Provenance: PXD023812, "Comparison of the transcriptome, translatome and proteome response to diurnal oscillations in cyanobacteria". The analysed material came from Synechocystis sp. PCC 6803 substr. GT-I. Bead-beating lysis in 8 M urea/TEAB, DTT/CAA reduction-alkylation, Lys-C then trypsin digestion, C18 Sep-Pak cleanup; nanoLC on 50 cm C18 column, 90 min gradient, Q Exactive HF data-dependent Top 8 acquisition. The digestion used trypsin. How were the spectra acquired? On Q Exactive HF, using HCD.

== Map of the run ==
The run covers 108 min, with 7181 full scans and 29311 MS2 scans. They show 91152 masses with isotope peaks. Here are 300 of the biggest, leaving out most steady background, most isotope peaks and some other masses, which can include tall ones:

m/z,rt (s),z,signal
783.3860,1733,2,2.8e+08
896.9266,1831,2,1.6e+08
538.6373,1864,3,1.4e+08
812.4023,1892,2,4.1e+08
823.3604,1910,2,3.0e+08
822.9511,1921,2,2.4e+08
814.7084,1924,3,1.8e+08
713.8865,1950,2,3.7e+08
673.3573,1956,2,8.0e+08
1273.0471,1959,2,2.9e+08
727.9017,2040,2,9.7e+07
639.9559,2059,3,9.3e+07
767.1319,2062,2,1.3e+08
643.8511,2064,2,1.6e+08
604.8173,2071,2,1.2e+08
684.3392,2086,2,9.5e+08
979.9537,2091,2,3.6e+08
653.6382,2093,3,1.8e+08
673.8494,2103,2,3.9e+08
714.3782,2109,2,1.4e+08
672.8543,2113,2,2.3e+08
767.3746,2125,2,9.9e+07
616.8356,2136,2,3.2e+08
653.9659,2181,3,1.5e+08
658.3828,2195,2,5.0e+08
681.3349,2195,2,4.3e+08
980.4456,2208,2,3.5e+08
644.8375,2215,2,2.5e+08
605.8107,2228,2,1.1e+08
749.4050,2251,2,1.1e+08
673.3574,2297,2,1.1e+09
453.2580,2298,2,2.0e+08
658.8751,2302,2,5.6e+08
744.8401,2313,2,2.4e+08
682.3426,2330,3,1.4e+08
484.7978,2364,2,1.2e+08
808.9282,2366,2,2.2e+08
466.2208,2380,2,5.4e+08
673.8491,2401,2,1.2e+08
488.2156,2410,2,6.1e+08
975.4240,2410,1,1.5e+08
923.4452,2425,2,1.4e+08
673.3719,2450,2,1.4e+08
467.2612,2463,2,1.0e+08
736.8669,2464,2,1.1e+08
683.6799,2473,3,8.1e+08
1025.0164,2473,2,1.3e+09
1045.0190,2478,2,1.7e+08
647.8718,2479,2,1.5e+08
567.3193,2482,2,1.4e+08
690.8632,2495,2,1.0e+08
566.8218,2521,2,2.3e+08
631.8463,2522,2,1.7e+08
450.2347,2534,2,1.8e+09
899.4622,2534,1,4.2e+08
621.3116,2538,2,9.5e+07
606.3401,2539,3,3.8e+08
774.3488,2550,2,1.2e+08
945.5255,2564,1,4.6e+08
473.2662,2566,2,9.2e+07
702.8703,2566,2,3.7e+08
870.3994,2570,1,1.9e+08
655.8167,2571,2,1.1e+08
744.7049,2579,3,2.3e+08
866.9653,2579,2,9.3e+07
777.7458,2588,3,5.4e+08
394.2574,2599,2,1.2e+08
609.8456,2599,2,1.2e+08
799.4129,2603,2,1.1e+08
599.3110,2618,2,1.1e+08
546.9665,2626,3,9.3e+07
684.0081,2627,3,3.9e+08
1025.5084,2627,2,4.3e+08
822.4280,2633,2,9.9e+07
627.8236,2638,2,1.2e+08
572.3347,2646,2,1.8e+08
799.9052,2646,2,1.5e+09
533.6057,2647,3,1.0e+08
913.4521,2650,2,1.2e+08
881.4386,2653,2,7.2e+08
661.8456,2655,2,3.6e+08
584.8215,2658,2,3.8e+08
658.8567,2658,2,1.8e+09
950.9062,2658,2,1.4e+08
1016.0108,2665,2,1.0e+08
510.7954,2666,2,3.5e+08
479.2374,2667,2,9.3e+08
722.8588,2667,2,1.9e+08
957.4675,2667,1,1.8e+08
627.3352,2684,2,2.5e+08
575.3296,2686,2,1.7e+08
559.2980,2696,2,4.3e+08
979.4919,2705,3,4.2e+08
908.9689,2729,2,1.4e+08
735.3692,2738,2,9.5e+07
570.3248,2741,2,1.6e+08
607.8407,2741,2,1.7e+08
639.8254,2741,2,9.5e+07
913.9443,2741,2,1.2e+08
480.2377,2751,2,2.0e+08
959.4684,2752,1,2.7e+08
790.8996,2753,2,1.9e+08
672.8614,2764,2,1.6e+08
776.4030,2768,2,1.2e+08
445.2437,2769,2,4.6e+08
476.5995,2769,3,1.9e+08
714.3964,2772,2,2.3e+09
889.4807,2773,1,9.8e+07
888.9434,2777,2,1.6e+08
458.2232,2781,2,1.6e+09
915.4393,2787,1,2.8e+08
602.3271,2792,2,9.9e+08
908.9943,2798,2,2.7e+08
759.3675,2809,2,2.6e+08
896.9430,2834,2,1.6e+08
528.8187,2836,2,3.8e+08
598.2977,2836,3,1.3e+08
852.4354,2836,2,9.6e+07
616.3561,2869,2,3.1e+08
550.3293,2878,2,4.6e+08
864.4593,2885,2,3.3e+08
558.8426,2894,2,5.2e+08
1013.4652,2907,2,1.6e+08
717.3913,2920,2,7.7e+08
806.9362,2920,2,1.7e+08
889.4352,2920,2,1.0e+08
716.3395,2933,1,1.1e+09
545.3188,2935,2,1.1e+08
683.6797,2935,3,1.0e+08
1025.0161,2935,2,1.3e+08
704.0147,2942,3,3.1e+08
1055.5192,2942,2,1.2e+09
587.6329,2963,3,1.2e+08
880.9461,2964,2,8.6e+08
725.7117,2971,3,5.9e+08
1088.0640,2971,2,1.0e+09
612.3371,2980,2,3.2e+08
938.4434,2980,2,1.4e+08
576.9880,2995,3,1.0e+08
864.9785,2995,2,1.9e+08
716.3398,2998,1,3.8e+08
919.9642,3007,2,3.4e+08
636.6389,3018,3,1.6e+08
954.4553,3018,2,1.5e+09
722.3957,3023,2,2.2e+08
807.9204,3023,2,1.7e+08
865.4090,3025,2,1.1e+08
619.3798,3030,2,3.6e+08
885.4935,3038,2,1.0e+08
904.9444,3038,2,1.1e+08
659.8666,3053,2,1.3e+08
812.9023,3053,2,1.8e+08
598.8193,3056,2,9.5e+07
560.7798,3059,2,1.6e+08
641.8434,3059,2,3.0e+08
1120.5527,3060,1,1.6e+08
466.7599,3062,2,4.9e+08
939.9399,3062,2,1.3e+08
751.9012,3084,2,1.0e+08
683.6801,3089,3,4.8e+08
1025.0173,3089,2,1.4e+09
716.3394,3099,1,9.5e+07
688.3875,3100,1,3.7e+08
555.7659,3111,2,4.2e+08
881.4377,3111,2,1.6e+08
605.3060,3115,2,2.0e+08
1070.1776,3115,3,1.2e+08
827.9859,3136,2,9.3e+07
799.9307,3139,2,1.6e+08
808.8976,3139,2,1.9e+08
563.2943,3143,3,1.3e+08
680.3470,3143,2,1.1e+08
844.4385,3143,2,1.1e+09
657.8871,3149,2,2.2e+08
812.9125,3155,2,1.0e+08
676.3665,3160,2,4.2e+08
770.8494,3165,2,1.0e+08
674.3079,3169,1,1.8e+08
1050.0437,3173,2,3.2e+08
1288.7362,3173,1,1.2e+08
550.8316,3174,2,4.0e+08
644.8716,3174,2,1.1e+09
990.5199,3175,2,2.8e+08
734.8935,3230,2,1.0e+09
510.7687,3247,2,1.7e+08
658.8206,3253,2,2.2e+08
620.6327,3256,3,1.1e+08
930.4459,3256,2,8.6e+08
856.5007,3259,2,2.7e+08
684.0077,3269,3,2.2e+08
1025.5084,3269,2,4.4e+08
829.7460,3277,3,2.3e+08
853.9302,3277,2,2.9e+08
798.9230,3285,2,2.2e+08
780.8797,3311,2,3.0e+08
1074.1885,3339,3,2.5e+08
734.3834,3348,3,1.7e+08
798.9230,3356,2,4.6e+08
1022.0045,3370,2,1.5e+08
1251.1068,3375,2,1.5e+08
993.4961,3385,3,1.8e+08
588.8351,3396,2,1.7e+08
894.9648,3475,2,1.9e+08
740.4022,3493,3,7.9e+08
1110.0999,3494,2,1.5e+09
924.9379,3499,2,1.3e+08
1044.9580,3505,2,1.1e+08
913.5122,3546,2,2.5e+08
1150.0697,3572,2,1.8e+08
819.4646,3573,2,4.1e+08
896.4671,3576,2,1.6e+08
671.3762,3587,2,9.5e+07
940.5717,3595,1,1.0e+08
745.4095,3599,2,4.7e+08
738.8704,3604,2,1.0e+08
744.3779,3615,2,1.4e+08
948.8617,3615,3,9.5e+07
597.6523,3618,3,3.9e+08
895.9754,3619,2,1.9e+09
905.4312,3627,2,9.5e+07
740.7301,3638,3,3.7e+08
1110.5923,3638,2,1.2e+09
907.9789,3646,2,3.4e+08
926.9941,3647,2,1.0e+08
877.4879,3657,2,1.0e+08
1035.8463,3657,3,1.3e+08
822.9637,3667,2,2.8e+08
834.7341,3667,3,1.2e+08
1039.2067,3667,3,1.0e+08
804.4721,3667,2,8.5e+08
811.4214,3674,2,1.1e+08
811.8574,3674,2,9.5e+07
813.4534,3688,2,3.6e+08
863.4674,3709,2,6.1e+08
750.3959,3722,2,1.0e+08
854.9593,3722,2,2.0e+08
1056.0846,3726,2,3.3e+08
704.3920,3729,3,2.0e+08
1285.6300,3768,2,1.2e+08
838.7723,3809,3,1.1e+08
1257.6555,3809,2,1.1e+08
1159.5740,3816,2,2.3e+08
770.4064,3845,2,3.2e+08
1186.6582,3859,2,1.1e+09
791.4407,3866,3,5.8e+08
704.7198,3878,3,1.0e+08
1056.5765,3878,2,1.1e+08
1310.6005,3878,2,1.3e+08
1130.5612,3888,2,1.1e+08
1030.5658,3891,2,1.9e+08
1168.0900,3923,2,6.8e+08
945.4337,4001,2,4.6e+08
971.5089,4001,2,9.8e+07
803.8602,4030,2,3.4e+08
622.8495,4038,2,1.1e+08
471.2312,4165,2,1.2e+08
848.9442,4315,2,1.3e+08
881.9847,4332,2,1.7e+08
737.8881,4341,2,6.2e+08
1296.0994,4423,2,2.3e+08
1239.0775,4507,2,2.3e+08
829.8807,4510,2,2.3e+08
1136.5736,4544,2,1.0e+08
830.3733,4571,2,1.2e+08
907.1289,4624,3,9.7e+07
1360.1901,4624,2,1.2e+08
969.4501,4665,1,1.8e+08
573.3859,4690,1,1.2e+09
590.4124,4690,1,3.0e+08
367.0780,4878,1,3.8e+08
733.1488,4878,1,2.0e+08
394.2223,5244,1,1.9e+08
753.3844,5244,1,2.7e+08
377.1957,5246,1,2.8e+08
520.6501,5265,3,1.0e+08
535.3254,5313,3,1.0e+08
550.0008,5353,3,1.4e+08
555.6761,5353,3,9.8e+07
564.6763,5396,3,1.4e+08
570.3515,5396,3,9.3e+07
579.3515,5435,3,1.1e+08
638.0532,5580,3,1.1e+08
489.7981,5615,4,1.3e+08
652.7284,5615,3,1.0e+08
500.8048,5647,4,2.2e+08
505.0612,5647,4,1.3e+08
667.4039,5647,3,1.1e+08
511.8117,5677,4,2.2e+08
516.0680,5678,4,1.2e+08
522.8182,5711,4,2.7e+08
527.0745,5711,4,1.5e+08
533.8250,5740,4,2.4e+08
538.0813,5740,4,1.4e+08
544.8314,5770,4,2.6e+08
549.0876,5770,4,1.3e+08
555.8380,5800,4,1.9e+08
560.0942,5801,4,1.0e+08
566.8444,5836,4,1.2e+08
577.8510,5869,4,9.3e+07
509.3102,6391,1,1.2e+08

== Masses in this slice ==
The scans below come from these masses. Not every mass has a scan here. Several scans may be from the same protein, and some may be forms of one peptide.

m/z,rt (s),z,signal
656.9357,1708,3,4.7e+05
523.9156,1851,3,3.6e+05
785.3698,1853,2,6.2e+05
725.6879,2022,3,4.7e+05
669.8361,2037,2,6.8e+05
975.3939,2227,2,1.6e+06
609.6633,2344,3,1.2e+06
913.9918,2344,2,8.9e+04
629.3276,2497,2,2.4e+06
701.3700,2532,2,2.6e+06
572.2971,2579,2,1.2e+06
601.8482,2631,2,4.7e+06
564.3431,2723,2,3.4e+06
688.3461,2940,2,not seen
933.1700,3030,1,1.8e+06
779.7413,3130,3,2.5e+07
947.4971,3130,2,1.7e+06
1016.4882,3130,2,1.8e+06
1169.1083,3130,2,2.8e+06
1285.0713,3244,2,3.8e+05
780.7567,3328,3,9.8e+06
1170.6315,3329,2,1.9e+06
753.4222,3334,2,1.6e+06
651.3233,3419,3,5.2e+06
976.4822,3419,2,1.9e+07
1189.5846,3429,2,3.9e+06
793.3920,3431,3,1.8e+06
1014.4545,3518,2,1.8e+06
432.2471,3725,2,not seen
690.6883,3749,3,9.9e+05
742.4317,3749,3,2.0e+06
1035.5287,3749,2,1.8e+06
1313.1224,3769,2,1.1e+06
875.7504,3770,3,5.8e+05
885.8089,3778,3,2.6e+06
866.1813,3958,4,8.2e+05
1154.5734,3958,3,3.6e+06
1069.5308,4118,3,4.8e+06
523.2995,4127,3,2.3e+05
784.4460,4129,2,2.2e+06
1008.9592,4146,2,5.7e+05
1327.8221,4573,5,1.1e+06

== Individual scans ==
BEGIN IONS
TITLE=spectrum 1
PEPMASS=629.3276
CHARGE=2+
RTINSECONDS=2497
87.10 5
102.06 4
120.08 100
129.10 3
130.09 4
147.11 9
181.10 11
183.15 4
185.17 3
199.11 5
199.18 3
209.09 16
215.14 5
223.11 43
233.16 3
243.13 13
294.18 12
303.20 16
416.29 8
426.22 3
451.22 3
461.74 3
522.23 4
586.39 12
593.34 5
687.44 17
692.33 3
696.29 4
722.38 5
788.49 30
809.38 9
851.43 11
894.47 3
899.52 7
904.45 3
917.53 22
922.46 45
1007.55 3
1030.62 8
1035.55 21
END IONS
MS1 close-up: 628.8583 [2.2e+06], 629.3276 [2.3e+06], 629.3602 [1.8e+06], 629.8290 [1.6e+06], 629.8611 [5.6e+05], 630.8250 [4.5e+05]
Peak identities:
223.11 y2 +FG
593.34 b5
722.38 b6 +E
851.43 b7 +E
426.22 b7++
922.46 b8 +A
461.74 b8++
1035.55 b9 +L
904.45 b8-H2O
199.18 a2
894.47 a8
1007.55 a9
215.14 int. LT
102.06 E immonium
120.08 F immonium
What it could be:
* ILTHQEEALFG (confident)
Another precursor seems to contribute: EPIETTGLIGVK (2+, m/z 628.86): y1 147.11, y3 303.20, y4 416.29, y6 586.39, y7 687.44, y8 788.49, y9 917.53, y10 1030.62

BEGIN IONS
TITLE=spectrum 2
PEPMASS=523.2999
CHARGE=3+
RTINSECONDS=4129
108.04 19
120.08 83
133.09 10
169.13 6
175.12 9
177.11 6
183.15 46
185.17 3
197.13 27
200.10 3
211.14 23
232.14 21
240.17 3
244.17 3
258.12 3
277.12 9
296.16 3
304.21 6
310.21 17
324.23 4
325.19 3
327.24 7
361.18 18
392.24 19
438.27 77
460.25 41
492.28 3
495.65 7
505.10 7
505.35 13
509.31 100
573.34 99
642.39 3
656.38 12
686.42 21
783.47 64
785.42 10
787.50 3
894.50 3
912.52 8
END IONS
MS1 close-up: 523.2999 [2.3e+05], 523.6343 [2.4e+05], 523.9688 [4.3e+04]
Peak identities:
175.12 y1 +R
232.14 y2 +G
361.18 y3 +E
460.25 y4 +V
573.34 y5 +L
686.42 y6 +I
783.47 y7 +P
392.24 y7++
912.52 y8 +E
197.13 b2 +[+26.0157]-LG
310.21 b3 +I
438.27 b4 +Q
509.31 b5 +A
656.38 b6 +F
785.42 b7 +E
894.50 y8-H2O
492.28 b5-NH3
169.13 a2
183.15 int. PI-CO
200.10 int. QA
211.14 int. PI
277.12 int. FE
324.23 int. PIL
120.08 F immonium
What it could be:
* [+26.0157]-LGIQAFEPILVEGR (fairly confident)

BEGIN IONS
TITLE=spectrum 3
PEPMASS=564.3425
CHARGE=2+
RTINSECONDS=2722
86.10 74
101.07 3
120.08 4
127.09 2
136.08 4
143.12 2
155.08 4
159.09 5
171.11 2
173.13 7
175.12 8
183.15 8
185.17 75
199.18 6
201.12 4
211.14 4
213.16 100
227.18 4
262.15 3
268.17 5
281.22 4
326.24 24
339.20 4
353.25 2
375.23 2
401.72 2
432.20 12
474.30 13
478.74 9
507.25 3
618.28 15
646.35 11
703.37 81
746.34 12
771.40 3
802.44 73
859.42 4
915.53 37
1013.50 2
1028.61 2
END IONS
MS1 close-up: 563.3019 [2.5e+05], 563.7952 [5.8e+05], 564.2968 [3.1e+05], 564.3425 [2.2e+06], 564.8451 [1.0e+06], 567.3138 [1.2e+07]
Peak identities:
175.12 y1 +R
262.15 y2 +S
375.23 y3 +L
474.30 y4 +V
646.35 y6 +GD
703.37 y7 +G
802.44 y8 +V
401.72 y8++
915.53 y9 +I
1028.61 y10 +L
213.16 b2 +VL
326.24 b3 +I
185.17 a2
173.13 int. LS-CO
199.18 int. LI-CO
201.12 int. LS
227.18 int. LI
86.10 L/I immonium
What it could be:
* VLIVGGDVLSR (confident)

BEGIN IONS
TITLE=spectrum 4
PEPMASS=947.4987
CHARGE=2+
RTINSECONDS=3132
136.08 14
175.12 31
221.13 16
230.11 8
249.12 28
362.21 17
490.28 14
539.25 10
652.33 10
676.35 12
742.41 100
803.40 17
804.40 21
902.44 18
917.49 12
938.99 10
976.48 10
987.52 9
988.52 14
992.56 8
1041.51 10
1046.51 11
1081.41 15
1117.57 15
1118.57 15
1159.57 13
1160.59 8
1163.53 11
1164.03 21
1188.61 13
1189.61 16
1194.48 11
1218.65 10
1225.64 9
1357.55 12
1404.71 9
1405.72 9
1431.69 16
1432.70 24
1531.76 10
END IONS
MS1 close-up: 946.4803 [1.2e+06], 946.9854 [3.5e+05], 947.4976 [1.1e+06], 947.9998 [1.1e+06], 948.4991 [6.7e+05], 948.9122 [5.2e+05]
Peak identities:
175.12 y1 +R
490.28 y4 +AML
676.35 y6 +GE
902.44 y8 +PE
742.41 y13++
539.25 b5
652.33 b6 +L
992.56 b9 +AIR
1218.65 b11 +PE
1404.71 b13 +GE
1041.51 y9-NH3
1225.64 y11-NH3
938.99 precursor-NH3++
1405.72 b13 isotope
What it could be:
* [-17.0265]-QLADQLAIRPEGEAMLR (fairly confident)

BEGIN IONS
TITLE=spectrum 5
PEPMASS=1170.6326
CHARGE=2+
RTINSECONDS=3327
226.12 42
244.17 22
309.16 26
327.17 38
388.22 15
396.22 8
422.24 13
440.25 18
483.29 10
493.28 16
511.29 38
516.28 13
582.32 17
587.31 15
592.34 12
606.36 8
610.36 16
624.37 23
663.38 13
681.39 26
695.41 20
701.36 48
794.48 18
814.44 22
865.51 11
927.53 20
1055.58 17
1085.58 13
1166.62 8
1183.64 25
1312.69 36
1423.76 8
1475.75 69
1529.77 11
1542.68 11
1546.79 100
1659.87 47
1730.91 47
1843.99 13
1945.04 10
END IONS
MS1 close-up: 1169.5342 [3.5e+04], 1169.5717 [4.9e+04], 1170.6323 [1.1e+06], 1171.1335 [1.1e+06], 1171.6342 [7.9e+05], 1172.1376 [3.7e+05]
Peak identities:
244.17 y2 +PK
388.22 y4 +GS
516.28 y5 +Q
587.31 y6 +A
701.36 y7 +N
814.44 y8 +I
927.53 y9 +L
1055.58 y10 +Q
1183.64 y11 +Q
1312.69 y12 +E
1475.75 y13 +Y
1546.79 y14 +A
1659.87 y15 +I
1730.91 y16 +A
1843.99 y17 +L
1945.04 y18 +T
1085.58 y20++ +PQ
396.22 b4
610.36 b6 +TL
681.39 b7 +A
794.48 b8 +I
865.51 b9 +A
1166.62 y11-NH3
1529.77 y14-NH3
592.34 b6-H2O
663.38 b7-H2O
226.12 int. PQ
309.16 int. PQT-H2O
327.17 int. PQT
440.25 int. PQTL
483.29 int. QQLI
511.29 int. PQTLA
624.37 int. PQTLAI
What it could be:
* VAPQTLAIAYEQQLINAQGSPK (confident)

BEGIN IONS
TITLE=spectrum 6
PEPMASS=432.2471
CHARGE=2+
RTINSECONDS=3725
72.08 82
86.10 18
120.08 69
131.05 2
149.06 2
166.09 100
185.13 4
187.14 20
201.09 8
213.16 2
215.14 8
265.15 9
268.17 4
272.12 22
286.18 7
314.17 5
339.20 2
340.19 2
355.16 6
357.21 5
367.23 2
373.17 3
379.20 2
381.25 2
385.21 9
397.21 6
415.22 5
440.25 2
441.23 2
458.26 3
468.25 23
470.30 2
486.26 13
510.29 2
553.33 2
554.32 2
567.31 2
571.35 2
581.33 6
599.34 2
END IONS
Peak identities:
166.09 y1 +F
265.15 y2 +V
215.14 b2 +TI
286.18 b3 +A
415.22 b4 +E
486.26 b5 +A
599.34 b6 +L
268.17 b3-H2O
397.21 b4-H2O
468.25 b5-H2O
581.33 b6-H2O
187.14 a2
458.26 a5
571.35 a6
185.13 int. IA
201.09 int. AE
213.16 int. LV
272.12 int. AEA
314.17 int. IAE
385.21 int. IAEA
72.08 V immonium
86.10 L/I immonium
120.08 F immonium
What it could be:
* TIAEALVF (confident)

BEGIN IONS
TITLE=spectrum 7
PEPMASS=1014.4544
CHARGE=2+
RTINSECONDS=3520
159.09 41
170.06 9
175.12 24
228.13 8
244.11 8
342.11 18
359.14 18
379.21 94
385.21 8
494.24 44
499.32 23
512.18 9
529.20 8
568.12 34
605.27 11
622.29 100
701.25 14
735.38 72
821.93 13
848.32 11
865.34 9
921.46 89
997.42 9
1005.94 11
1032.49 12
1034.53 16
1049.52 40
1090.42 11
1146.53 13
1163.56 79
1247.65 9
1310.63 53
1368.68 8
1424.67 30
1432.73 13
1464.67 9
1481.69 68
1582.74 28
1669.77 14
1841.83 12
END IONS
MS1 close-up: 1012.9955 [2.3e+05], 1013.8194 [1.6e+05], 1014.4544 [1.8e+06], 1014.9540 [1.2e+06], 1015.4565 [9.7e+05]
Peak identities:
175.12 y1 +R
379.21 y3 +GF
494.24 y4 +D
622.29 y5 +Q
735.38 y6 +I
921.46 y7 +W
1049.52 y8 +Q
1163.56 y9 +N
1310.63 y10 +F
1424.67 y11 +N
1481.69 y12 +G
1582.74 y13 +T
1669.77 y14 +S
1841.83 y16 +GD
244.11 b2 +WG
359.14 b3 +D
865.34 b8
605.27 y5-NH3
1032.49 y8-NH3
1146.53 y9-NH3
1464.67 y12-NH3
529.20 b5-H2O
701.25 b7-NH3
848.32 b8-NH3
1090.42 b10-NH3
1005.94 precursor-NH3++
159.09 W immonium
What it could be:
* WGDSTGNFNQWIQDGFR (confident)
Another precursor seems to contribute: LGVDPLGGANVGYWEPIAAK (2+, m/z 1014.03): b4 385.21, y5 499.32, y9 1034.53, y11 1247.65, y14 1432.73

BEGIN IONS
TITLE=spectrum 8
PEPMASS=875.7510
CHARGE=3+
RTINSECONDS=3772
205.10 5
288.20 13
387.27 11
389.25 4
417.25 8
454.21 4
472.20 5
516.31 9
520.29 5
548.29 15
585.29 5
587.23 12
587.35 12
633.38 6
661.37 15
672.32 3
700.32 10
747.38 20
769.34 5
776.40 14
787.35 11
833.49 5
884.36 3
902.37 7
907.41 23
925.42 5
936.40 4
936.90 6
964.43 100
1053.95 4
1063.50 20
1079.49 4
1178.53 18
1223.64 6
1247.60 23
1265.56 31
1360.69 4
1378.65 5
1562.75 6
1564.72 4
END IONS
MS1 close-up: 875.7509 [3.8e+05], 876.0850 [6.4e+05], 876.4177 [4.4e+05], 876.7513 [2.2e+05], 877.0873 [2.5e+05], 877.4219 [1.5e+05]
Peak identities:
288.20 y2 +LR
387.27 y3 +V
516.31 y4 +E
587.35 y5 +A
747.38 y6 +C[+57.0215]
907.41 y7 +C[+57.0215]
454.21 y7++
964.43 y8 +G
1063.50 y9 +V
1178.53 y10 +D
1265.56 y11 +S
1378.65 y12 +I
1564.72 y14 +GE
925.42 y17++ +PST
205.10 b2 +FG
417.25 b4 +VL
548.29 b5 +M
661.37 b6 +I
776.40 b7 +D
1247.60 b12
1360.69 b13 +I
1562.75 b15 +SD
389.25 a4
520.29 a5
633.38 a6
472.20 int. PSTGE
585.29 int. PSTGEI
What it could be:
* FGVLMIDPSTGEISDVGC[+57.0215]C[+57.0215]AEVLR (confident)

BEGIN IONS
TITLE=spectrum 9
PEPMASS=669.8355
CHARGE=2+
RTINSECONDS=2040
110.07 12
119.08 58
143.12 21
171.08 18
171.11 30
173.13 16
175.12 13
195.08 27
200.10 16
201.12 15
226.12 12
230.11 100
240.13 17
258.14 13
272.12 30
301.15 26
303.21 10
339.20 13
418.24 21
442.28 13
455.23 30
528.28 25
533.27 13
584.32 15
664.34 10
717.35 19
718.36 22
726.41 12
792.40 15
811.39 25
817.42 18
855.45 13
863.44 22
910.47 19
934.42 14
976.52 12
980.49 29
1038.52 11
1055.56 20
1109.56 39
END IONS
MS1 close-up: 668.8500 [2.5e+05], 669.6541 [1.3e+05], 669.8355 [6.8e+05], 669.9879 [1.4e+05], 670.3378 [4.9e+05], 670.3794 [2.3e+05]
Peak identities:
455.23 y4
811.39 y7 +DQL
910.47 y8 +V
1038.52 y9 +Q
1109.56 y10 +A
230.11 b2 +TQ
301.15 b3 +A
528.28 b5 +QV
110.07 H immonium
What it could be:
* TQAQVDQLHALD (fairly confident)

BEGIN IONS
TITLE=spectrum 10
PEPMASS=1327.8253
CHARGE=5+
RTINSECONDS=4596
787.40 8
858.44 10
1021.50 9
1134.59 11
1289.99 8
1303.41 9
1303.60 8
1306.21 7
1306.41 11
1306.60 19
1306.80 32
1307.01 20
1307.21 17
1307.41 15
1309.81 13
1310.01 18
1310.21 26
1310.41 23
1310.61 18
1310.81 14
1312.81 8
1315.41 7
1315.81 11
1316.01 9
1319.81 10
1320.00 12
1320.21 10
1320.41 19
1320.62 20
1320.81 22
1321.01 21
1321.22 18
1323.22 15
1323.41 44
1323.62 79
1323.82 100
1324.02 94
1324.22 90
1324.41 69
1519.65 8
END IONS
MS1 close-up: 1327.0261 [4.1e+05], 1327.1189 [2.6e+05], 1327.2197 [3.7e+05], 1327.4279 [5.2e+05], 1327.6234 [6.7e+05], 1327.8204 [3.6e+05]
Peak identities: none made
What it could be: unknown

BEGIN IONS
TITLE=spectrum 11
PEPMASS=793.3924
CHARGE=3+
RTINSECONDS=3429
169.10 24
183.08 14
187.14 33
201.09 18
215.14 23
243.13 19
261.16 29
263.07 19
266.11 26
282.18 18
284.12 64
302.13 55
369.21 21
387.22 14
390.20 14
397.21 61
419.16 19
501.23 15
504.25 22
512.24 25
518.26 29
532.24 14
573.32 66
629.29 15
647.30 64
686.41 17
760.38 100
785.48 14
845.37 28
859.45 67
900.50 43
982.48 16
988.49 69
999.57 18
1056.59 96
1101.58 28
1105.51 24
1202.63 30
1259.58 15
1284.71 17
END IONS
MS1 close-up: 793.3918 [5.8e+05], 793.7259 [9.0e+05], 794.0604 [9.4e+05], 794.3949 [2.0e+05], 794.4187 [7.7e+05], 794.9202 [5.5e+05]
Peak identities:
261.16 y2 +NK
390.20 y3 +E
518.26 y4 +Q
647.30 y5 +E
760.38 y6 +I
859.45 y7 +V
988.49 y8 +E
1101.58 y9 +L
1202.63 y10 +T
982.48 y17++
201.09 b2 +EA
302.13 b3 +T
501.23 y4-NH3
629.29 y5-H2O
183.08 b2-H2O
284.12 b3-H2O
397.21 b4-H2O
1259.58 b12-H2O
169.10 int. PA
187.14 int. TL-CO
215.14 int. TL
243.13 int. LE
282.18 int. LPA
512.24 int. PAIDD
What it could be:
* EATLPAIDDSYTLEVIEQENK (confident)

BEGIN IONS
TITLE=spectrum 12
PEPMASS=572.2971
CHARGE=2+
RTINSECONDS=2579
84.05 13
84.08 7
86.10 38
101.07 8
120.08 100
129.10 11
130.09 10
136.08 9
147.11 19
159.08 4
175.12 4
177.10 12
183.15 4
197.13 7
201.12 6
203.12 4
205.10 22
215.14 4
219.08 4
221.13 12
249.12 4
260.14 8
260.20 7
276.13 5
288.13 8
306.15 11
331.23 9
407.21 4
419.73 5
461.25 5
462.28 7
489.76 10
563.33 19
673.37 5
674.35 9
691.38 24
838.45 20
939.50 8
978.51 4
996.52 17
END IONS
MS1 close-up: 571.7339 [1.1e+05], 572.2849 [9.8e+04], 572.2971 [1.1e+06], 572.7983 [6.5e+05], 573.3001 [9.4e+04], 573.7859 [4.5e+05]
Peak identities:
147.11 y1 +K
260.20 y2 +L
331.23 y3 +A
462.28 y4 +M
563.33 y5 +T
691.38 y6 +Q
838.45 y7 +F
419.73 y7++
939.50 y8 +T
996.52 y9 +G
205.10 b2 +FG
306.15 b3 +T
129.10 y1-H2O
130.09 y1-NH3
673.37 y6-H2O
674.35 y6-NH3
461.25 y8-H2O++
978.51 y9-H2O
489.76 y9-H2O++
288.13 b3-H2O
177.10 a2
159.08 int. GT
221.13 int. TF-CO
249.12 int. TF
276.13 int. FQ
84.05 Q-NH3 immonium
84.08 K-NH3 immonium
86.10 L/I immonium
101.07 Q immonium
120.08 F immonium
What it could be:
* FGTFQTMALK (confident)

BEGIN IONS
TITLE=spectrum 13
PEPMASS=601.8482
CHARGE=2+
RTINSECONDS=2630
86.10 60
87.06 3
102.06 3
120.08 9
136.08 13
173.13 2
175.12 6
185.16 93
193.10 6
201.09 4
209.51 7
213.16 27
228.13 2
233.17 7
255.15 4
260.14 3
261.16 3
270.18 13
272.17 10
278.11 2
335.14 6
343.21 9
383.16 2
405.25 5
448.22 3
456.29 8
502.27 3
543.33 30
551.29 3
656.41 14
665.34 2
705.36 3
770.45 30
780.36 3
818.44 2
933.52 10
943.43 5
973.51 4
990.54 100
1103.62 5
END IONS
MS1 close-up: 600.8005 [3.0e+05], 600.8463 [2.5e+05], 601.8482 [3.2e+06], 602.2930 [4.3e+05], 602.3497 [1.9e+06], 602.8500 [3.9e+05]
Peak identities:
175.12 y1 +R
272.17 y2 +P
343.21 y3 +A
456.29 y4 +L
543.33 y5 +S
656.41 y6 +L
770.45 y7 +N
933.52 y8 +Y
990.54 y9 +G
1103.62 y10 +I
213.16 b2 +VI
270.18 b3 +G
255.15 y2-NH3
973.51 y9-NH3
185.16 a2
228.13 int. NL
278.11 int. YN
335.14 int. GYN
448.22 int. IGYN
86.10 L/I immonium
87.06 N immonium
136.08 Y immonium
What it could be:
* VIGYNLSLAPR (confident)

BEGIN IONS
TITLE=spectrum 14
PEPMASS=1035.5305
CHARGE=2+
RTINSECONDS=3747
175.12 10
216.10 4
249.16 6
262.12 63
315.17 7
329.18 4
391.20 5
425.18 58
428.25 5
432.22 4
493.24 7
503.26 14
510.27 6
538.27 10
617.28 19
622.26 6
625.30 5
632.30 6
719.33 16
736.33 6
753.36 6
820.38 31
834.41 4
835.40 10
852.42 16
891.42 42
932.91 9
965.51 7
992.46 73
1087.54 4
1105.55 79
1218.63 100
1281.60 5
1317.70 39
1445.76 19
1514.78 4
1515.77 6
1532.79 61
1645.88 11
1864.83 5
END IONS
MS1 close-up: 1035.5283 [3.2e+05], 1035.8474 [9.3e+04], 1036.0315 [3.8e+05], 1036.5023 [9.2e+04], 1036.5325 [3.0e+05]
Peak identities:
175.12 y1 +R
432.22 y3 +QE
503.26 y4 +A
632.30 y5 +E
719.33 y6 +S
820.38 y7 +T
891.42 y8 +A
992.46 y9 +T
1105.55 y10 +L
1218.63 y11 +I
1317.70 y12 +V
1445.76 y13 +Q
1532.79 y14 +S
1645.88 y15 +I
262.12 b2 +FN
425.18 b3 +Y
538.27 b4 +I
625.30 b5 +S
753.36 b6 +Q
852.42 b7 +V
965.51 b8 +I
1087.54 y10-H2O
1514.78 y14-H2O
1515.77 y14-NH3
736.33 b6-NH3
834.41 b7-H2O
835.40 b7-NH3
510.27 a4
216.10 int. SQ
315.17 int. SQV
329.18 int. ISQ
391.20 int. NYI
428.25 int. ISQV
What it could be:
* FNYISQVILTATSEAQER (confident)

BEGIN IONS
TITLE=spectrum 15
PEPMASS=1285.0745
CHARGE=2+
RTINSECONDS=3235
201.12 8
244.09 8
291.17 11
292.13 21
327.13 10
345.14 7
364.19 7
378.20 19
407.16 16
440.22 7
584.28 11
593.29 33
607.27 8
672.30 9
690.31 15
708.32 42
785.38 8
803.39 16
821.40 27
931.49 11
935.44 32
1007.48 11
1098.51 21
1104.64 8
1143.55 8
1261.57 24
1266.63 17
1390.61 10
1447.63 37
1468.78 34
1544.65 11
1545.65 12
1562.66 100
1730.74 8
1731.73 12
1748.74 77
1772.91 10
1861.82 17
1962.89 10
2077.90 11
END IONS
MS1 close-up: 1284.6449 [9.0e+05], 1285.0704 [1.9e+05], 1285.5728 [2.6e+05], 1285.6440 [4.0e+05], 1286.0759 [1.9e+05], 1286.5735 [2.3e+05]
Peak identities:
291.17 y3 +GSK
378.20 y4 +S
593.29 y6 +SQ
935.44 y9 +NLD
1098.51 y10 +Y
1261.57 y11 +Y
1390.61 y12 +E
1447.63 y13 +G
1562.66 y14 +N[+0.9840]
1962.89 y17 +TLW
2077.90 y18 +D
201.12 b2 +SL
364.19 b3 +Y
607.27 b5 +QD
708.32 b6 +T
821.40 b7 +L
1007.48 b8 +W
1748.74 b14
1861.82 b15 +L
1544.65 y14-H2O
1545.65 y14-NH3
690.31 b6-H2O
803.39 b7-H2O
1730.74 b14-H2O
1731.73 b14-NH3
244.09 int. QD
292.13 int. YQ
327.13 int. QDT-H2O
345.14 int. QDT
407.16 int. YQD
What it could be:
* SLYQDTLWN[+0.9840]GEYYNLDSQSGSK (confident)

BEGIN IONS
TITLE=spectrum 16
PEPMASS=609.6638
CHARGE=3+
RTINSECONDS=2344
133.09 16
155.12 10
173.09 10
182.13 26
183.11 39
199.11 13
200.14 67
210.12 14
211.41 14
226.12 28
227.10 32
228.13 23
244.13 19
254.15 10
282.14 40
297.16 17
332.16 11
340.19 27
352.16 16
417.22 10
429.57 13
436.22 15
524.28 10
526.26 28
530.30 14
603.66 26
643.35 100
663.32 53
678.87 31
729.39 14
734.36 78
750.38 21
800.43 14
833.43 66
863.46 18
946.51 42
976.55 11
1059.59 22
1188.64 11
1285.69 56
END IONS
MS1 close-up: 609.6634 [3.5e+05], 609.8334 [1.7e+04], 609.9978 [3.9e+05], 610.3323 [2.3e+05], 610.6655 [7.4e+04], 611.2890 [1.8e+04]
Peak identities:
526.26 y4
663.32 y5 +H
332.16 y5++
734.36 y6 +A
833.43 y7 +V
417.22 y7++
946.51 y8 +L
1059.59 y9 +L
530.30 y9++
1188.64 y10 +E
1285.69 y11 +P
643.35 y11++
678.87 y12++ +A
729.39 y13++ +T
800.43 y15++ +AA
228.13 b2 +QV
210.12 b2-H2O
282.14 b3-NH3
524.28 b6-H2O
750.38 b8-H2O
863.46 b9-H2O
976.55 b10-H2O
200.14 a2
603.66 precursor-H2O+++
173.09 int. AT
199.11 int. PE-CO
226.12 int. AAT-H2O
227.10 int. PE
244.13 int. AAT
340.19 int. PEL
What it could be:
* QVAATAPELLVAHSYTR (confident)

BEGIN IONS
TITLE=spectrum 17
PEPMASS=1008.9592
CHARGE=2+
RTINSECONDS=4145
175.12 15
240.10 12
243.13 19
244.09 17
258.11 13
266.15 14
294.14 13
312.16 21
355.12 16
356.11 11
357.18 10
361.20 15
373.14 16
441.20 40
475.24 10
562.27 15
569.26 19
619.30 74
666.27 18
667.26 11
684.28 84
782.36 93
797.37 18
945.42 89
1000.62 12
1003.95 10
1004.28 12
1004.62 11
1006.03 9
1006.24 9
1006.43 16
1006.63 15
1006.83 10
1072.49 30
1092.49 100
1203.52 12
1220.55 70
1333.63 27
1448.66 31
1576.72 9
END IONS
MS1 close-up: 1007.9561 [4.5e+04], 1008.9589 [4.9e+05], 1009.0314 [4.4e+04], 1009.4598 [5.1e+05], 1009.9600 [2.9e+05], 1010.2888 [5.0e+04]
Peak identities:
175.12 y1 +R
361.20 y2 +W
475.24 y3 +N
562.27 y4 +S
619.30 y5 +G
782.36 y6 +Y
945.42 y7 +Y
1092.49 y8 +F
1220.55 y9 +Q
1333.63 y10 +L
1448.66 y11 +D
1576.72 y12 +Q
312.16 b3 +[-17.0265]-QSL
441.20 b4 +E
569.26 b5 +Q
684.28 b6 +D
797.37 b7 +L
1072.49 b9 +QF
1203.52 y9-NH3
294.14 b3-H2O
666.27 b6-H2O
667.26 b6-NH3
240.10 int. EQ-H2O
243.13 int. LE
244.09 int. QD
258.11 int. EQ
355.12 int. EQD-H2O
357.18 int. QDL
373.14 int. EQD
What it could be:
* [-17.0265]-QSLEQDLQFYYGSNWR (confident)

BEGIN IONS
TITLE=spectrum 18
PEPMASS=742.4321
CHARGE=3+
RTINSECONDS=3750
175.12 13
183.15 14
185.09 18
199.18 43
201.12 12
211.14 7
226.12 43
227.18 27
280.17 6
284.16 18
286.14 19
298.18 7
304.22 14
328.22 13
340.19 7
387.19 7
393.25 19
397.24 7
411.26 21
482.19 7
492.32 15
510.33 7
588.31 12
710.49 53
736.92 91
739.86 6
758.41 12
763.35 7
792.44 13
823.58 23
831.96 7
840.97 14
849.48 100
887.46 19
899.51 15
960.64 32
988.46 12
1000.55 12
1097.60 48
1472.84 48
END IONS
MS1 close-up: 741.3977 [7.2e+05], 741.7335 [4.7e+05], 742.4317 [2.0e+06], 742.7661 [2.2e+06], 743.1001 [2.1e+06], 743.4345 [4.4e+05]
Peak identities:
175.12 y1 +R
710.49 y6
823.58 y7 +L
960.64 y8 +H
1472.84 y12
736.92 y12++
849.48 y14++ +PQ
227.18 b2 +LL
328.22 b3 +T
792.44 y13-NH3++
840.97 y14-NH3++
411.26 b4-H2O
510.33 b5-H2O
199.18 a2
183.15 int. LP-CO
201.12 int. TV
211.14 int. LP
226.12 int. PQ
280.17 int. TVP-H2O
298.18 int. TVP
763.35 int. PDNWHL
What it could be:
* LLTTVPQPDNWHLPLVLLR (fairly confident)

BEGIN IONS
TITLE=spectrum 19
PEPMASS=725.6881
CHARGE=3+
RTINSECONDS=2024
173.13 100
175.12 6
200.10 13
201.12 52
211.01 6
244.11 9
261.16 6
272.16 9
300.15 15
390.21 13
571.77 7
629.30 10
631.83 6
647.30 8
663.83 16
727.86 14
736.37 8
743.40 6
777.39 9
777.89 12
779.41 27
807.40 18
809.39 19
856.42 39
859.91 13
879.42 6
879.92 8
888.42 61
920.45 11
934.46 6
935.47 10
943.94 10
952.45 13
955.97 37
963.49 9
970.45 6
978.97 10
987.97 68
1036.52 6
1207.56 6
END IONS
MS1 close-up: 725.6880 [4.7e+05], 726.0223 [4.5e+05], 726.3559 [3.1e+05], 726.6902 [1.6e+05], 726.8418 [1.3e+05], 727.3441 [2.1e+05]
Peak identities:
175.12 y1 +R
779.41 y6
390.21 y6++
571.77 y9++ +TM[+15.9949]N[+0.9840]
663.83 y11++ +AI
727.86 y12++ +Q
809.39 y13++ +Y
859.91 y14++ +T
888.42 y15++ +G
952.45 y16++ +Q
987.97 y17++ +A
201.12 b2 +TV
272.16 b3 +A
920.45 b9
631.83 y11-CH4SO++
777.39 y13-CH4SO++
856.42 y15-CH4SO++
879.42 y15-H2O++
943.94 y16-NH3++
955.97 y17-CH4SO++
978.97 y17-H2O++
173.13 a2
200.10 int. AQ
777.89 y13-CH4SO++ isotope
879.92 y15-H2O++ isotope
What it could be:
* TVAQGTYQAITM[+15.9949]N[+0.9840]GREVYR (confident)

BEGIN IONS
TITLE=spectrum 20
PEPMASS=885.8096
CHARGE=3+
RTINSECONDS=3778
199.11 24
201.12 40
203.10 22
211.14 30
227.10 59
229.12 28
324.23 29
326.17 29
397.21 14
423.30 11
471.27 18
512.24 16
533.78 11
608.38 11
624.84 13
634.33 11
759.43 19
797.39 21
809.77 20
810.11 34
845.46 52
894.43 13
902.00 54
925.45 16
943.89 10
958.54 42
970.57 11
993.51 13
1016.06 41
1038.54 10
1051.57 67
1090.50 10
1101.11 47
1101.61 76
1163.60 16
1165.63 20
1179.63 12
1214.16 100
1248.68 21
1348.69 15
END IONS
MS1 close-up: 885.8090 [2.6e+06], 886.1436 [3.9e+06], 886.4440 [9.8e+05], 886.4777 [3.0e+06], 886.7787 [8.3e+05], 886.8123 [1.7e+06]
Peak identities:
471.27 y4
634.33 y5 +Y
797.39 y6 +Y
925.45 y7 +Q
1038.54 y8 +L
1248.68 y10 +PL
624.84 y10++
759.43 y12++ +RI
845.46 y14++ +GD
902.00 y15++ +L
958.54 y16++ +L
1016.06 y17++ +D
1051.57 y18++ +A
1101.11 y19++ +V
1165.63 y20++ +E
1214.16 y21++ +P
809.77 y21+++
229.12 b2 +VE
326.17 b3 +P
201.12 a2
199.11 int. EP-CO
211.14 int. IP
227.10 int. EP
324.23 int. IPL
397.21 int. PEVA
512.24 int. PEVAD
810.11 y21+++ isotope
1101.61 y19++ isotope
What it could be:
* VEPEVADLLGDRIPLLQYYPQAR (confident)

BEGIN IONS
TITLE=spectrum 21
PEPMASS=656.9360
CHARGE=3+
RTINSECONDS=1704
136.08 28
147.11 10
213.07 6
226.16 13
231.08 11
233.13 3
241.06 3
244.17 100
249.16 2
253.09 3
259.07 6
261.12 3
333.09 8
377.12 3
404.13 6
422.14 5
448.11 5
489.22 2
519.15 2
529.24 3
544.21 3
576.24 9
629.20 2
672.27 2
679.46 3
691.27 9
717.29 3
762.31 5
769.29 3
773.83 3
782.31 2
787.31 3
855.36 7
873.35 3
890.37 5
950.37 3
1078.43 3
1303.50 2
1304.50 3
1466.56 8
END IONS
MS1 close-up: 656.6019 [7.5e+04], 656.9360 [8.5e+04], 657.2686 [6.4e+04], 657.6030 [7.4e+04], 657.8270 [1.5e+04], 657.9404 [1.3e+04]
Peak identities:
147.11 y1 +K
244.17 y2 +P
576.24 y5 +C[+57.0215]GD
691.27 y6 +D
762.31 y7 +A
890.37 y8 +Q
717.29 y12++
773.83 y13++ +I
855.36 y14++ +Y
226.16 y2-H2O
873.35 y8-NH3
233.13 int. PY-CO
253.09 int. DH
261.12 int. PY
333.09 int. DC[+57.0215]G
448.11 int. DC[+57.0215]GD
529.24 int. YIDH
544.21 int. DHYQ
136.08 Y immonium
What it could be:
* C[+57.0215]PYIDHYQQADC[+57.0215]GDPK isolated at M+2 (tentative)
* C[+57.0215]PYIDHYQ[+0.9840]QADC[+57.0215]GDPK isolated at M+1 (doubtful)
The extra dalton could be deamidation or an isotope peak.

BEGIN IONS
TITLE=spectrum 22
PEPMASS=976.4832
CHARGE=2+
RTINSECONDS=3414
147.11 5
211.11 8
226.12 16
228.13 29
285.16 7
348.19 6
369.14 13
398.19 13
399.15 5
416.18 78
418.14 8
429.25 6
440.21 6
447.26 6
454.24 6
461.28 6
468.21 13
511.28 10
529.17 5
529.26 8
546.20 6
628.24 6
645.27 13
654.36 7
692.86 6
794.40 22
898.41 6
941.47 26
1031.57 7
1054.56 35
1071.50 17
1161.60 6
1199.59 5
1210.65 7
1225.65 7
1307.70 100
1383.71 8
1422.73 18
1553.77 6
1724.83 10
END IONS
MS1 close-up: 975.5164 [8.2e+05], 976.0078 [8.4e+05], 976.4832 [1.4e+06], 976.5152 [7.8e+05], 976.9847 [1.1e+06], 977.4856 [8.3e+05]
Peak identities:
147.11 y1 +K
794.40 y7
941.47 y8 +F
1054.56 y9 +L
1210.65 y11 +GV
1307.70 y12 +P
654.36 y12++
1422.73 y13 +D
1553.77 y14 +M
1724.83 y16 +GN
228.13 b2 +VQ
285.16 b3 +G
645.27 b6 +NMD
898.41 b9 +PGV
211.11 b2-NH3
628.24 b6-NH3
418.14 int. GNMD
What it could be:
* VQGNMDPGVLFGSQDFIK (confident)

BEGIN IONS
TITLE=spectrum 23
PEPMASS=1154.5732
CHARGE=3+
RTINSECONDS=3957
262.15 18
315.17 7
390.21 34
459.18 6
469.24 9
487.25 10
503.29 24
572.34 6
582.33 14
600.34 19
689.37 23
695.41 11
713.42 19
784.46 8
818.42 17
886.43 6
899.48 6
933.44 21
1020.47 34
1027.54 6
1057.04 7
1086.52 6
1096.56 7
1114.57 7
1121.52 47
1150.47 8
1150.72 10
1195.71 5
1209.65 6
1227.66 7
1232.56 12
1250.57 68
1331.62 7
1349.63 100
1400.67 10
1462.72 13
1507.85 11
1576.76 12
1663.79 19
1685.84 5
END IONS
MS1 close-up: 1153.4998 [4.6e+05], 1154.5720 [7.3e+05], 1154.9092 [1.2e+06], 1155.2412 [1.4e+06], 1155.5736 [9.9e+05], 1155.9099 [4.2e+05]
Peak identities:
262.15 y2 +SR
390.21 y3 +Q
503.29 y4 +I
689.37 y5 +W
818.42 y6 +E
933.44 y7 +D
1020.47 y8 +S
1121.52 y9 +T
1250.57 y10 +E
1349.63 y11 +V
1462.72 y12 +I
1576.76 y13 +N
1663.79 y14 +S
600.34 b7
713.42 b8 +I
784.46 b9 +A
899.48 b10 +D
1027.54 b11 +Q
1114.57 b12 +S
1227.66 b13 +L
1685.84 b17
1232.56 y10-H2O
1331.62 y11-H2O
582.33 b7-H2O
695.41 b8-H2O
1096.56 b12-H2O
1209.65 b13-H2O
572.34 a7
315.17 int. LSN
459.18 int. TNQD
What it could be:
* IIGSGTAIADQSLTNQDLSNIVETSDEWIQSR (confident)

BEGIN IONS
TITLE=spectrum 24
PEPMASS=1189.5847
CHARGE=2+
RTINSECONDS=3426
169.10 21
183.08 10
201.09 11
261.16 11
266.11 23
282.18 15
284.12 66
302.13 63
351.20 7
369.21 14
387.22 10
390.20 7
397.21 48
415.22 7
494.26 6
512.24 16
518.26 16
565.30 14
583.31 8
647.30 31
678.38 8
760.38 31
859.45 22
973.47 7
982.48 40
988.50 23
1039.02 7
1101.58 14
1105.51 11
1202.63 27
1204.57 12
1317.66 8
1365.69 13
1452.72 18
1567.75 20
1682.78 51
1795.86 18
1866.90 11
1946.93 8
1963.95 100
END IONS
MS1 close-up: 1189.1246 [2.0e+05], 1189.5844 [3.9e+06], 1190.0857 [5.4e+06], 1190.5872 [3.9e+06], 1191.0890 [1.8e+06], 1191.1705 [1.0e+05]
Same neutral mass as scan 11, at another charge and at about the same time. Recurring here: scan 11's y4, y5, y6, y7, y8, y9, y10 and y17++.
Peak identities:
261.16 y2 +NK
390.20 y3 +E
518.26 y4 +Q
647.30 y5 +E
760.38 y6 +I
859.45 y7 +V
988.50 y8 +E
1101.58 y9 +L
1202.63 y10 +T
1365.69 y11 +Y
1452.72 y12 +S
1567.75 y13 +D
1682.78 y14 +D
1795.86 y15 +I
1866.90 y16 +A
1963.95 y17 +P
982.48 y17++
1039.02 y18++ +L
201.09 b2 +EA
302.13 b3 +T
415.22 b4 +L
583.31 b6 +PA
1946.93 y17-NH3
973.47 y17-H2O++
183.08 b2-H2O
284.12 b3-H2O
397.21 b4-H2O
494.26 b5-H2O
565.30 b6-H2O
678.38 b7-H2O
387.22 a4
169.10 int. PA
282.18 int. LPA
512.24 int. PAIDD
What it could be:
* EATLPAIDDSYTLEVIEQENK (confident)

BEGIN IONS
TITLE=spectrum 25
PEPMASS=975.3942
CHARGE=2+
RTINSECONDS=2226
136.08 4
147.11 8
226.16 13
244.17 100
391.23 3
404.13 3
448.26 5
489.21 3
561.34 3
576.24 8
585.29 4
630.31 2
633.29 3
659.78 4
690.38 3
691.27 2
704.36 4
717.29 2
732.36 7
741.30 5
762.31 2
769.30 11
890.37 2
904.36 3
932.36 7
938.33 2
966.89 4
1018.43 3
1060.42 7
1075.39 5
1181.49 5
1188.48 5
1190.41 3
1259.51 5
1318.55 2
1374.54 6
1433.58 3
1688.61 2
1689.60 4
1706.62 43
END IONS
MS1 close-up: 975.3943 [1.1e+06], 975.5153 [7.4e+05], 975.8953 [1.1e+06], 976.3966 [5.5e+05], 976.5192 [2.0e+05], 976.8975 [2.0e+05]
Peak identities:
147.11 y1 +K
244.17 y2 +P
576.24 y5 +C[+57.0215]GD
691.27 y6 +D
762.31 y7 +A
890.37 y8 +Q
1018.43 y9 +Q
1181.49 y10 +Y
1318.55 y11 +H
659.78 y11++
1433.58 y12 +D
717.29 y12++
404.13 b3 +C[+39.9949]PY
769.30 b6 +IDH
932.36 b7 +Y
1060.42 b8 +Q
1188.48 b9 +Q
1259.51 b10 +A
1374.54 b11 +D
1706.62 b14 +C[+57.0215]GD
226.16 y2-H2O
1688.61 b14-H2O
1689.60 b14-NH3
741.30 a6
904.36 a7
966.89 precursor-NH3++
136.08 Y immonium
What it could be:
* C[+39.9949]PYIDHYQQADC[+57.0215]GDPK (leaning)

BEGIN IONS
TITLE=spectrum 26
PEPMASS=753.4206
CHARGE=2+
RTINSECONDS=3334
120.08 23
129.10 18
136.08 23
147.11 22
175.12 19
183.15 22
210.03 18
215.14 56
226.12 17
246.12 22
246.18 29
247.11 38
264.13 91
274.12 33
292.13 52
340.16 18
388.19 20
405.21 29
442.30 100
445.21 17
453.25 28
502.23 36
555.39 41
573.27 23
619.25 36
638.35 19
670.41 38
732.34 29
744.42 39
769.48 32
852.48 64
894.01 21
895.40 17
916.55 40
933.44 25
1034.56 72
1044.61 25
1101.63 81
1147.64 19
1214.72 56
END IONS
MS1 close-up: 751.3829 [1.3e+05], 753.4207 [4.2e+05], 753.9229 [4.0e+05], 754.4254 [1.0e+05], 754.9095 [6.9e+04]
Peak identities:
147.11 y1 +K
246.18 y2 +V
442.30 y4 +PV
555.39 y5 +L
670.41 y6 +D
769.48 y7 +V
916.55 y8 +F
1044.61 y10 +GA
1101.63 y11 +G
1214.72 y12 +L
292.13 b2 +QY
405.21 b3 +L
129.10 y1-H2O
274.12 b2-H2O
388.19 b3-NH3
445.21 b4-NH3
502.23 b5-NH3
573.27 b6-NH3
933.44 b9-H2O
264.13 a2
744.42 precursor-H2O++
120.08 F immonium
136.08 Y immonium
What it could be:
* QYLGGAFVDLPVVK (confident)

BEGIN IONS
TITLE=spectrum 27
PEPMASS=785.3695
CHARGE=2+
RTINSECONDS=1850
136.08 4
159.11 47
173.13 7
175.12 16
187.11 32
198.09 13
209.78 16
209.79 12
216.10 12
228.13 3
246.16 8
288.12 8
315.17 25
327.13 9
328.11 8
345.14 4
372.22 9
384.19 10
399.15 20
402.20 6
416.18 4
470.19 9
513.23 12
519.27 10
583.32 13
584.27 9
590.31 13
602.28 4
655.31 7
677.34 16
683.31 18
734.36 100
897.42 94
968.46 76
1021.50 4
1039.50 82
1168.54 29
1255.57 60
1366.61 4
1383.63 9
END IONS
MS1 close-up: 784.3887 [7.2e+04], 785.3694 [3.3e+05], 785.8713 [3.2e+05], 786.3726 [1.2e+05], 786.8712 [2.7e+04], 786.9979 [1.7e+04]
Peak identities:
175.12 y1 +R
246.16 y2 +A
519.27 y4 +C[+57.0215]L
590.31 y5 +A
677.34 y6 +S
734.36 y7 +G
897.42 y8 +Y
968.46 y9 +A
1039.50 y10 +A
1168.54 y11 +E
1255.57 y12 +S
1383.63 y13 +Q
187.11 b2 +SV
315.17 b3 +Q
402.20 b4 +S
602.28 b6 +EA
1366.61 y13-NH3
683.31 y13-H2O++
384.19 b4-H2O
513.23 b5-H2O
584.27 b6-H2O
655.31 b7-H2O
159.11 a2
198.09 int. QS-H2O
216.10 int. QS
228.13 int. VQ
288.12 int. SEA
327.13 int. QSE-H2O
345.14 int. QSE
416.18 int. QSEA
136.08 Y immonium
What it could be:
* SVQSEAAYGSAC[+57.0215]LAR (confident)

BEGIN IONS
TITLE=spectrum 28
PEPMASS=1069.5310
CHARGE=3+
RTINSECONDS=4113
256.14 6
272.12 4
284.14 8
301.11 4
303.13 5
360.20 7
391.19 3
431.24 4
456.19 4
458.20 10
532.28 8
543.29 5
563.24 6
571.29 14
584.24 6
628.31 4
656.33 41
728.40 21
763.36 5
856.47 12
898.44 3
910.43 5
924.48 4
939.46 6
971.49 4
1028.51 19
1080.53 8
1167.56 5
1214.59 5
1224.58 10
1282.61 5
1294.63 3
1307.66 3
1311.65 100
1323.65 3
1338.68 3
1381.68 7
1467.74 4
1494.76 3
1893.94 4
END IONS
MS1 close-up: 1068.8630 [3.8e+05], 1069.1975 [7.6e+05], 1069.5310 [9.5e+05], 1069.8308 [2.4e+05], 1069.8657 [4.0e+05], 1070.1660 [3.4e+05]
Peak identities:
360.20 y3 +GQR
431.24 y4 +A
532.28 y5 +T
728.40 y7 +PV
856.47 y8 +Q
971.49 y9 +D
1028.51 y10 +G
1214.59 y11 +W
1311.65 y12 +P
656.33 y12++
1467.74 y14 +GV
272.12 b3 +N[+0.9840]GV
458.20 b4 +W
571.29 b5 +L
628.31 b6 +G
939.46 b9 +PDV
1282.61 b12 +SQQ
1381.68 b13 +V
1494.76 b14 +L
1893.94 b18
1294.63 y12-NH3
543.29 a5
256.14 int. PW-CO
284.14 int. PW
301.11 int. DQG
456.19 int. PWGD
584.24 int. PWGDQ
What it could be:
* N[+0.9840]GVWLGPDVSQQVLDQGVPWGDQPVTAGQR isolated at M+2 (fairly confident)

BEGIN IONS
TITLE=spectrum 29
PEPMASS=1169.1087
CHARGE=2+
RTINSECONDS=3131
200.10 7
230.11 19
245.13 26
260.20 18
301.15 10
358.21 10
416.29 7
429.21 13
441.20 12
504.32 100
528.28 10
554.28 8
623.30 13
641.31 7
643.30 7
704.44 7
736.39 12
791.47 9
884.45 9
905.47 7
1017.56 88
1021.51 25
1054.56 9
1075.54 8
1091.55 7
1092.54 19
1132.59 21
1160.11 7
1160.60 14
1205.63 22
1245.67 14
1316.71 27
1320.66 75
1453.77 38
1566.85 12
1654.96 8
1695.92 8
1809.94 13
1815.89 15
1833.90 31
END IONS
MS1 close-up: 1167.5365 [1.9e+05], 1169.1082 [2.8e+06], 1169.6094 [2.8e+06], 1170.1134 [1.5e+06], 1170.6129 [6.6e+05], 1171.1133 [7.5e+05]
Against scan 9, the neutral mass is about 998.55 Da heavier. Recurring here: that scan's b2, b3 and b5. Moved by the same mass: that scan's y4 to 1453.77 (y13 here), y7 to 1809.94 (y16 here).
Peak identities:
260.20 y2 +IK
504.32 y4 +PF
704.44 y6 +SL
791.47 y7 +S
1017.56 y9 +PE
1132.59 y10 +D
1245.67 y11 +L
1316.71 y12 +A
1453.77 y13 +H
1566.85 y14 +L
1809.94 y16 +DQ
905.47 y16++
1054.56 y19++ +AQV
230.11 b2 +TQ
301.15 b3 +A
429.21 b4 +Q
528.28 b5 +V
643.30 b6 +D
884.45 b8 +QL
1021.51 b9 +H
1092.54 b10 +A
1205.63 b11 +L
1320.66 b12 +D
1833.90 b17
1815.89 b17-H2O
1160.11 precursor-H2O++
1160.60 precursor-NH3++
200.10 int. QA
245.13 int. PF
358.21 int. LPF
What it could be:
* TQAQVDQLHALDPESSLPFIK (confident)

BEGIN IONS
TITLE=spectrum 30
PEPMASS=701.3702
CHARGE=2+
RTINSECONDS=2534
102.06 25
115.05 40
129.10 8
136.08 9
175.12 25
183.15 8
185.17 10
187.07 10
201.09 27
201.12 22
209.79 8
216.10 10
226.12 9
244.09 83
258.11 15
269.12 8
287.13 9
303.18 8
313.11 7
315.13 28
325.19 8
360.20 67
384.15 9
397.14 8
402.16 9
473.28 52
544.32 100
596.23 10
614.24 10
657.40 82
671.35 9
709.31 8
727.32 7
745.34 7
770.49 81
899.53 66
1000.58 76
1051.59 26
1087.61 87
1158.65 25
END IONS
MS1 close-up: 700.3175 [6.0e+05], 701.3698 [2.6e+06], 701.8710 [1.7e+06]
Peak identities:
175.12 y1 +R
303.18 y2 +Q
360.20 y3 +G
473.28 y4 +L
544.32 y5 +A
657.40 y6 +L
770.49 y7 +L
899.53 y8 +E
1000.58 y9 +T
1087.61 y10 +S
1158.65 y11 +A
115.05 b2 +GG
244.09 b3 +E
315.13 b4 +A
402.16 b5 +S
745.34 b8 +TEL
384.15 b5-H2O
614.24 b7-H2O
727.32 b8-H2O
216.10 a3
287.13 a4
187.07 int. GE
201.09 int. EA
258.11 int. GEA
102.06 E immonium
What it could be:
* GGEASTELLALGQR (confident)

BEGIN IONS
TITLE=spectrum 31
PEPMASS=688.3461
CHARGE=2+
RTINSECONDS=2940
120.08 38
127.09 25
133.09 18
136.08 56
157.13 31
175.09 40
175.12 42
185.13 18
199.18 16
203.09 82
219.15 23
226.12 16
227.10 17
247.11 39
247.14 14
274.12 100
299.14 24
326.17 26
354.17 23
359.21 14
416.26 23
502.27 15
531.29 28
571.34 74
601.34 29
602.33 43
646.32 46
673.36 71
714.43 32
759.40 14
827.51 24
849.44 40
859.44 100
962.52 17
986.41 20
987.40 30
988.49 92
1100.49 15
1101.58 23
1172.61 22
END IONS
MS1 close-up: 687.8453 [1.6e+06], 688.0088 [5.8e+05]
Peak identities:
175.12 y1 +R
416.26 y3 +QI
531.29 y4 +D
602.33 y5 +A
673.36 y6 +A
859.44 y7 +W
988.49 y8 +E
1172.61 y10 +AI
203.09 b2 +AM
274.12 b3 +A
175.09 a2
157.13 int. AI-CO
185.13 int. AI
What it could be:
* AMAIEWAADQIR isolated at M+1 (confident)

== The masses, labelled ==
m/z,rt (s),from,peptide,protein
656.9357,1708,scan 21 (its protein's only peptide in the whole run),C[+57.0215]PYIDHYQQADC[+57.0215]GDPK isolated at M+2 (uncertain),Short-chain alcohol dehydrogenase family (P73991) (rests on one peptide)
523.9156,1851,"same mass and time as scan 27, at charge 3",SVQSEAAYGSAC[+57.0215]LAR,D-ribulose kinase (P74524)
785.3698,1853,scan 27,SVQSEAAYGSAC[+57.0215]LAR,D-ribulose kinase (P74524)
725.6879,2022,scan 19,TVAQGTYQAITM[+15.9949]N[+0.9840]GREVYR,fabH
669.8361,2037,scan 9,TQAQVDQLHALD,hemE
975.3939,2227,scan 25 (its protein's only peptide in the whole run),C[+39.9949]PYIDHYQQADC[+57.0215]GDPK (uncertain),"Short-chain alcohol dehydrogenase family (P73991), if the peptide is right (rests on one peptide)"
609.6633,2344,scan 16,QVAATAPELLVAHSYTR,pbsA1
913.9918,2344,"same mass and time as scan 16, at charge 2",QVAATAPELLVAHSYTR,pbsA1
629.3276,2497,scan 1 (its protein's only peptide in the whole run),ILTHQEEALFG,petF (rests on one peptide)
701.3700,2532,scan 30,GGEASTELLALGQR,histidine kinase (Q55443)
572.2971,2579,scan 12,FGTFQTMALK,histidine kinase (Q55443)
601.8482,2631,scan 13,VIGYNLSLAPR,Sll1775 protein (P73619)
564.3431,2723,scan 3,VLIVGGDVLSR,fabH
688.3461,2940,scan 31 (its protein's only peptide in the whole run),AMAIEWAADQIR isolated at M+1,Short-chain alcohol dehydrogenase family (P73991) (rests on one peptide)
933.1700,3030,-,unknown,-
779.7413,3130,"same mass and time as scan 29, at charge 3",TQAQVDQLHALDPESSLPFIK,hemE
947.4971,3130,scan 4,[-17.0265]-QLADQLAIRPEGEAMLR,histidine kinase (Q55443)
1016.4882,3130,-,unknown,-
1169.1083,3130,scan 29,TQAQVDQLHALDPESSLPFIK,hemE
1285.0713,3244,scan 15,SLYQDTLWN[+0.9840]GEYYNLDSQSGSK,Sll1775 protein (P73619)
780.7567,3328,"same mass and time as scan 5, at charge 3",VAPQTLAIAYEQQLINAQGSPK,Slr2070 protein (P73370)
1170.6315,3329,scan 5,VAPQTLAIAYEQQLINAQGSPK,Slr2070 protein (P73370)
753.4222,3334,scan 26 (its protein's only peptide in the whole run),QYLGGAFVDLPVVK,Slr1681 protein (P74276) (rests on one peptide)
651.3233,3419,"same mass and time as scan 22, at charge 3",VQGNMDPGVLFGSQDFIK,hemE
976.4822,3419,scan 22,VQGNMDPGVLFGSQDFIK,hemE
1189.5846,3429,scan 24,EATLPAIDDSYTLEVIEQENK,Slr1852 protein (P73603)
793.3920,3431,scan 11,EATLPAIDDSYTLEVIEQENK,Slr1852 protein (P73603)
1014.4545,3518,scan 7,WGDSTGNFNQWIQDGFR,Sll1775 protein (P73619)
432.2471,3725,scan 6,TIAEALVF,rpoC1
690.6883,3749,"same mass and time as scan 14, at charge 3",FNYISQVILTATSEAQER,mcpA
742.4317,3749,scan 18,LLTTVPQPDNWHLPLVLLR,histidine kinase (Q55443)
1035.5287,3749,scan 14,FNYISQVILTATSEAQER,mcpA
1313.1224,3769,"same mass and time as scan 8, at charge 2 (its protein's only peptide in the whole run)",FGVLMIDPSTGEISDVGC[+57.0215]C[+57.0215]AEVLR,ATP-dependent proteinase BsgA (Q55701) (rests on one peptide)
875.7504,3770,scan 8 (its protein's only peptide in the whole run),FGVLMIDPSTGEISDVGC[+57.0215]C[+57.0215]AEVLR,ATP-dependent proteinase BsgA (Q55701) (rests on one peptide)
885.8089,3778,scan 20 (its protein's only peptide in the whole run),VEPEVADLLGDRIPLLQYYPQAR,Sll1489 protein (P74601) (rests on one peptide)
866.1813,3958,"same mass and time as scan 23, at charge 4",IIGSGTAIADQSLTNQDLSNIVETSDEWIQSR,fabH
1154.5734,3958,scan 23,IIGSGTAIADQSLTNQDLSNIVETSDEWIQSR,fabH
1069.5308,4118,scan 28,N[+0.9840]GVWLGPDVSQQVLDQGVPWGDQPVTAGQR isolated at M+2,ddl
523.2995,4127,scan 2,[+26.0157]-LGIQAFEPILVEGR,rpoC1
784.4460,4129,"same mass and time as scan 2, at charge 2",[+26.0157]-LGIQAFEPILVEGR,rpoC1
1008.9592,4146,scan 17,[-17.0265]-QSLEQDLQFYYGSNWR,pbsA1
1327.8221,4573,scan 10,unknown,-

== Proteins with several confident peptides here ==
- Scans 2 and 6: 2 peptides of DNA-directed RNA polymerase subunit gamma (rpoC1, P74177). These scans cover residues 439-452 and 619-626 of its 626 residues.
- Scans 3, 19 and 23: 3 peptides of Beta-ketoacyl-[acyl-carrier-protein] synthase III (fabH, P73951). These scans cover residues 10-41, 138-148 and 209-227 of its 330 residues.
- Scans 4, 12, 18 and 30: 4 peptides of histidine kinase (sll0043, Q55443). These scans cover residues 587-600, 807-816, 819-835 and 1173-1191 of its 1402 residues.
- Scans 7, 13 and 15: 3 peptides of Sll1775 protein (sll1775, P73619). These scans cover residues 214-230, 472-482 and 636-657 of its 817 residues.
- Scans 9, 22 and 29: 3 peptides of Uroporphyrinogen decarboxylase (hemE, P54224). These scans cover residues 106-126 and 287-304 of its 350 residues.
- Scans 16 and 17: 2 peptides of Heme oxygenase 1 (pbsA1, P72849). These scans cover residues 78-93 and 111-127 of its 240 residues.
- Scans 21 and 31: 2 peptides of Short-chain alcohol dehydrogenase family (slr2124, P73991). These scans cover residues 40-55 and 154-165 of its 249 residues. Scan 25 may belong here too.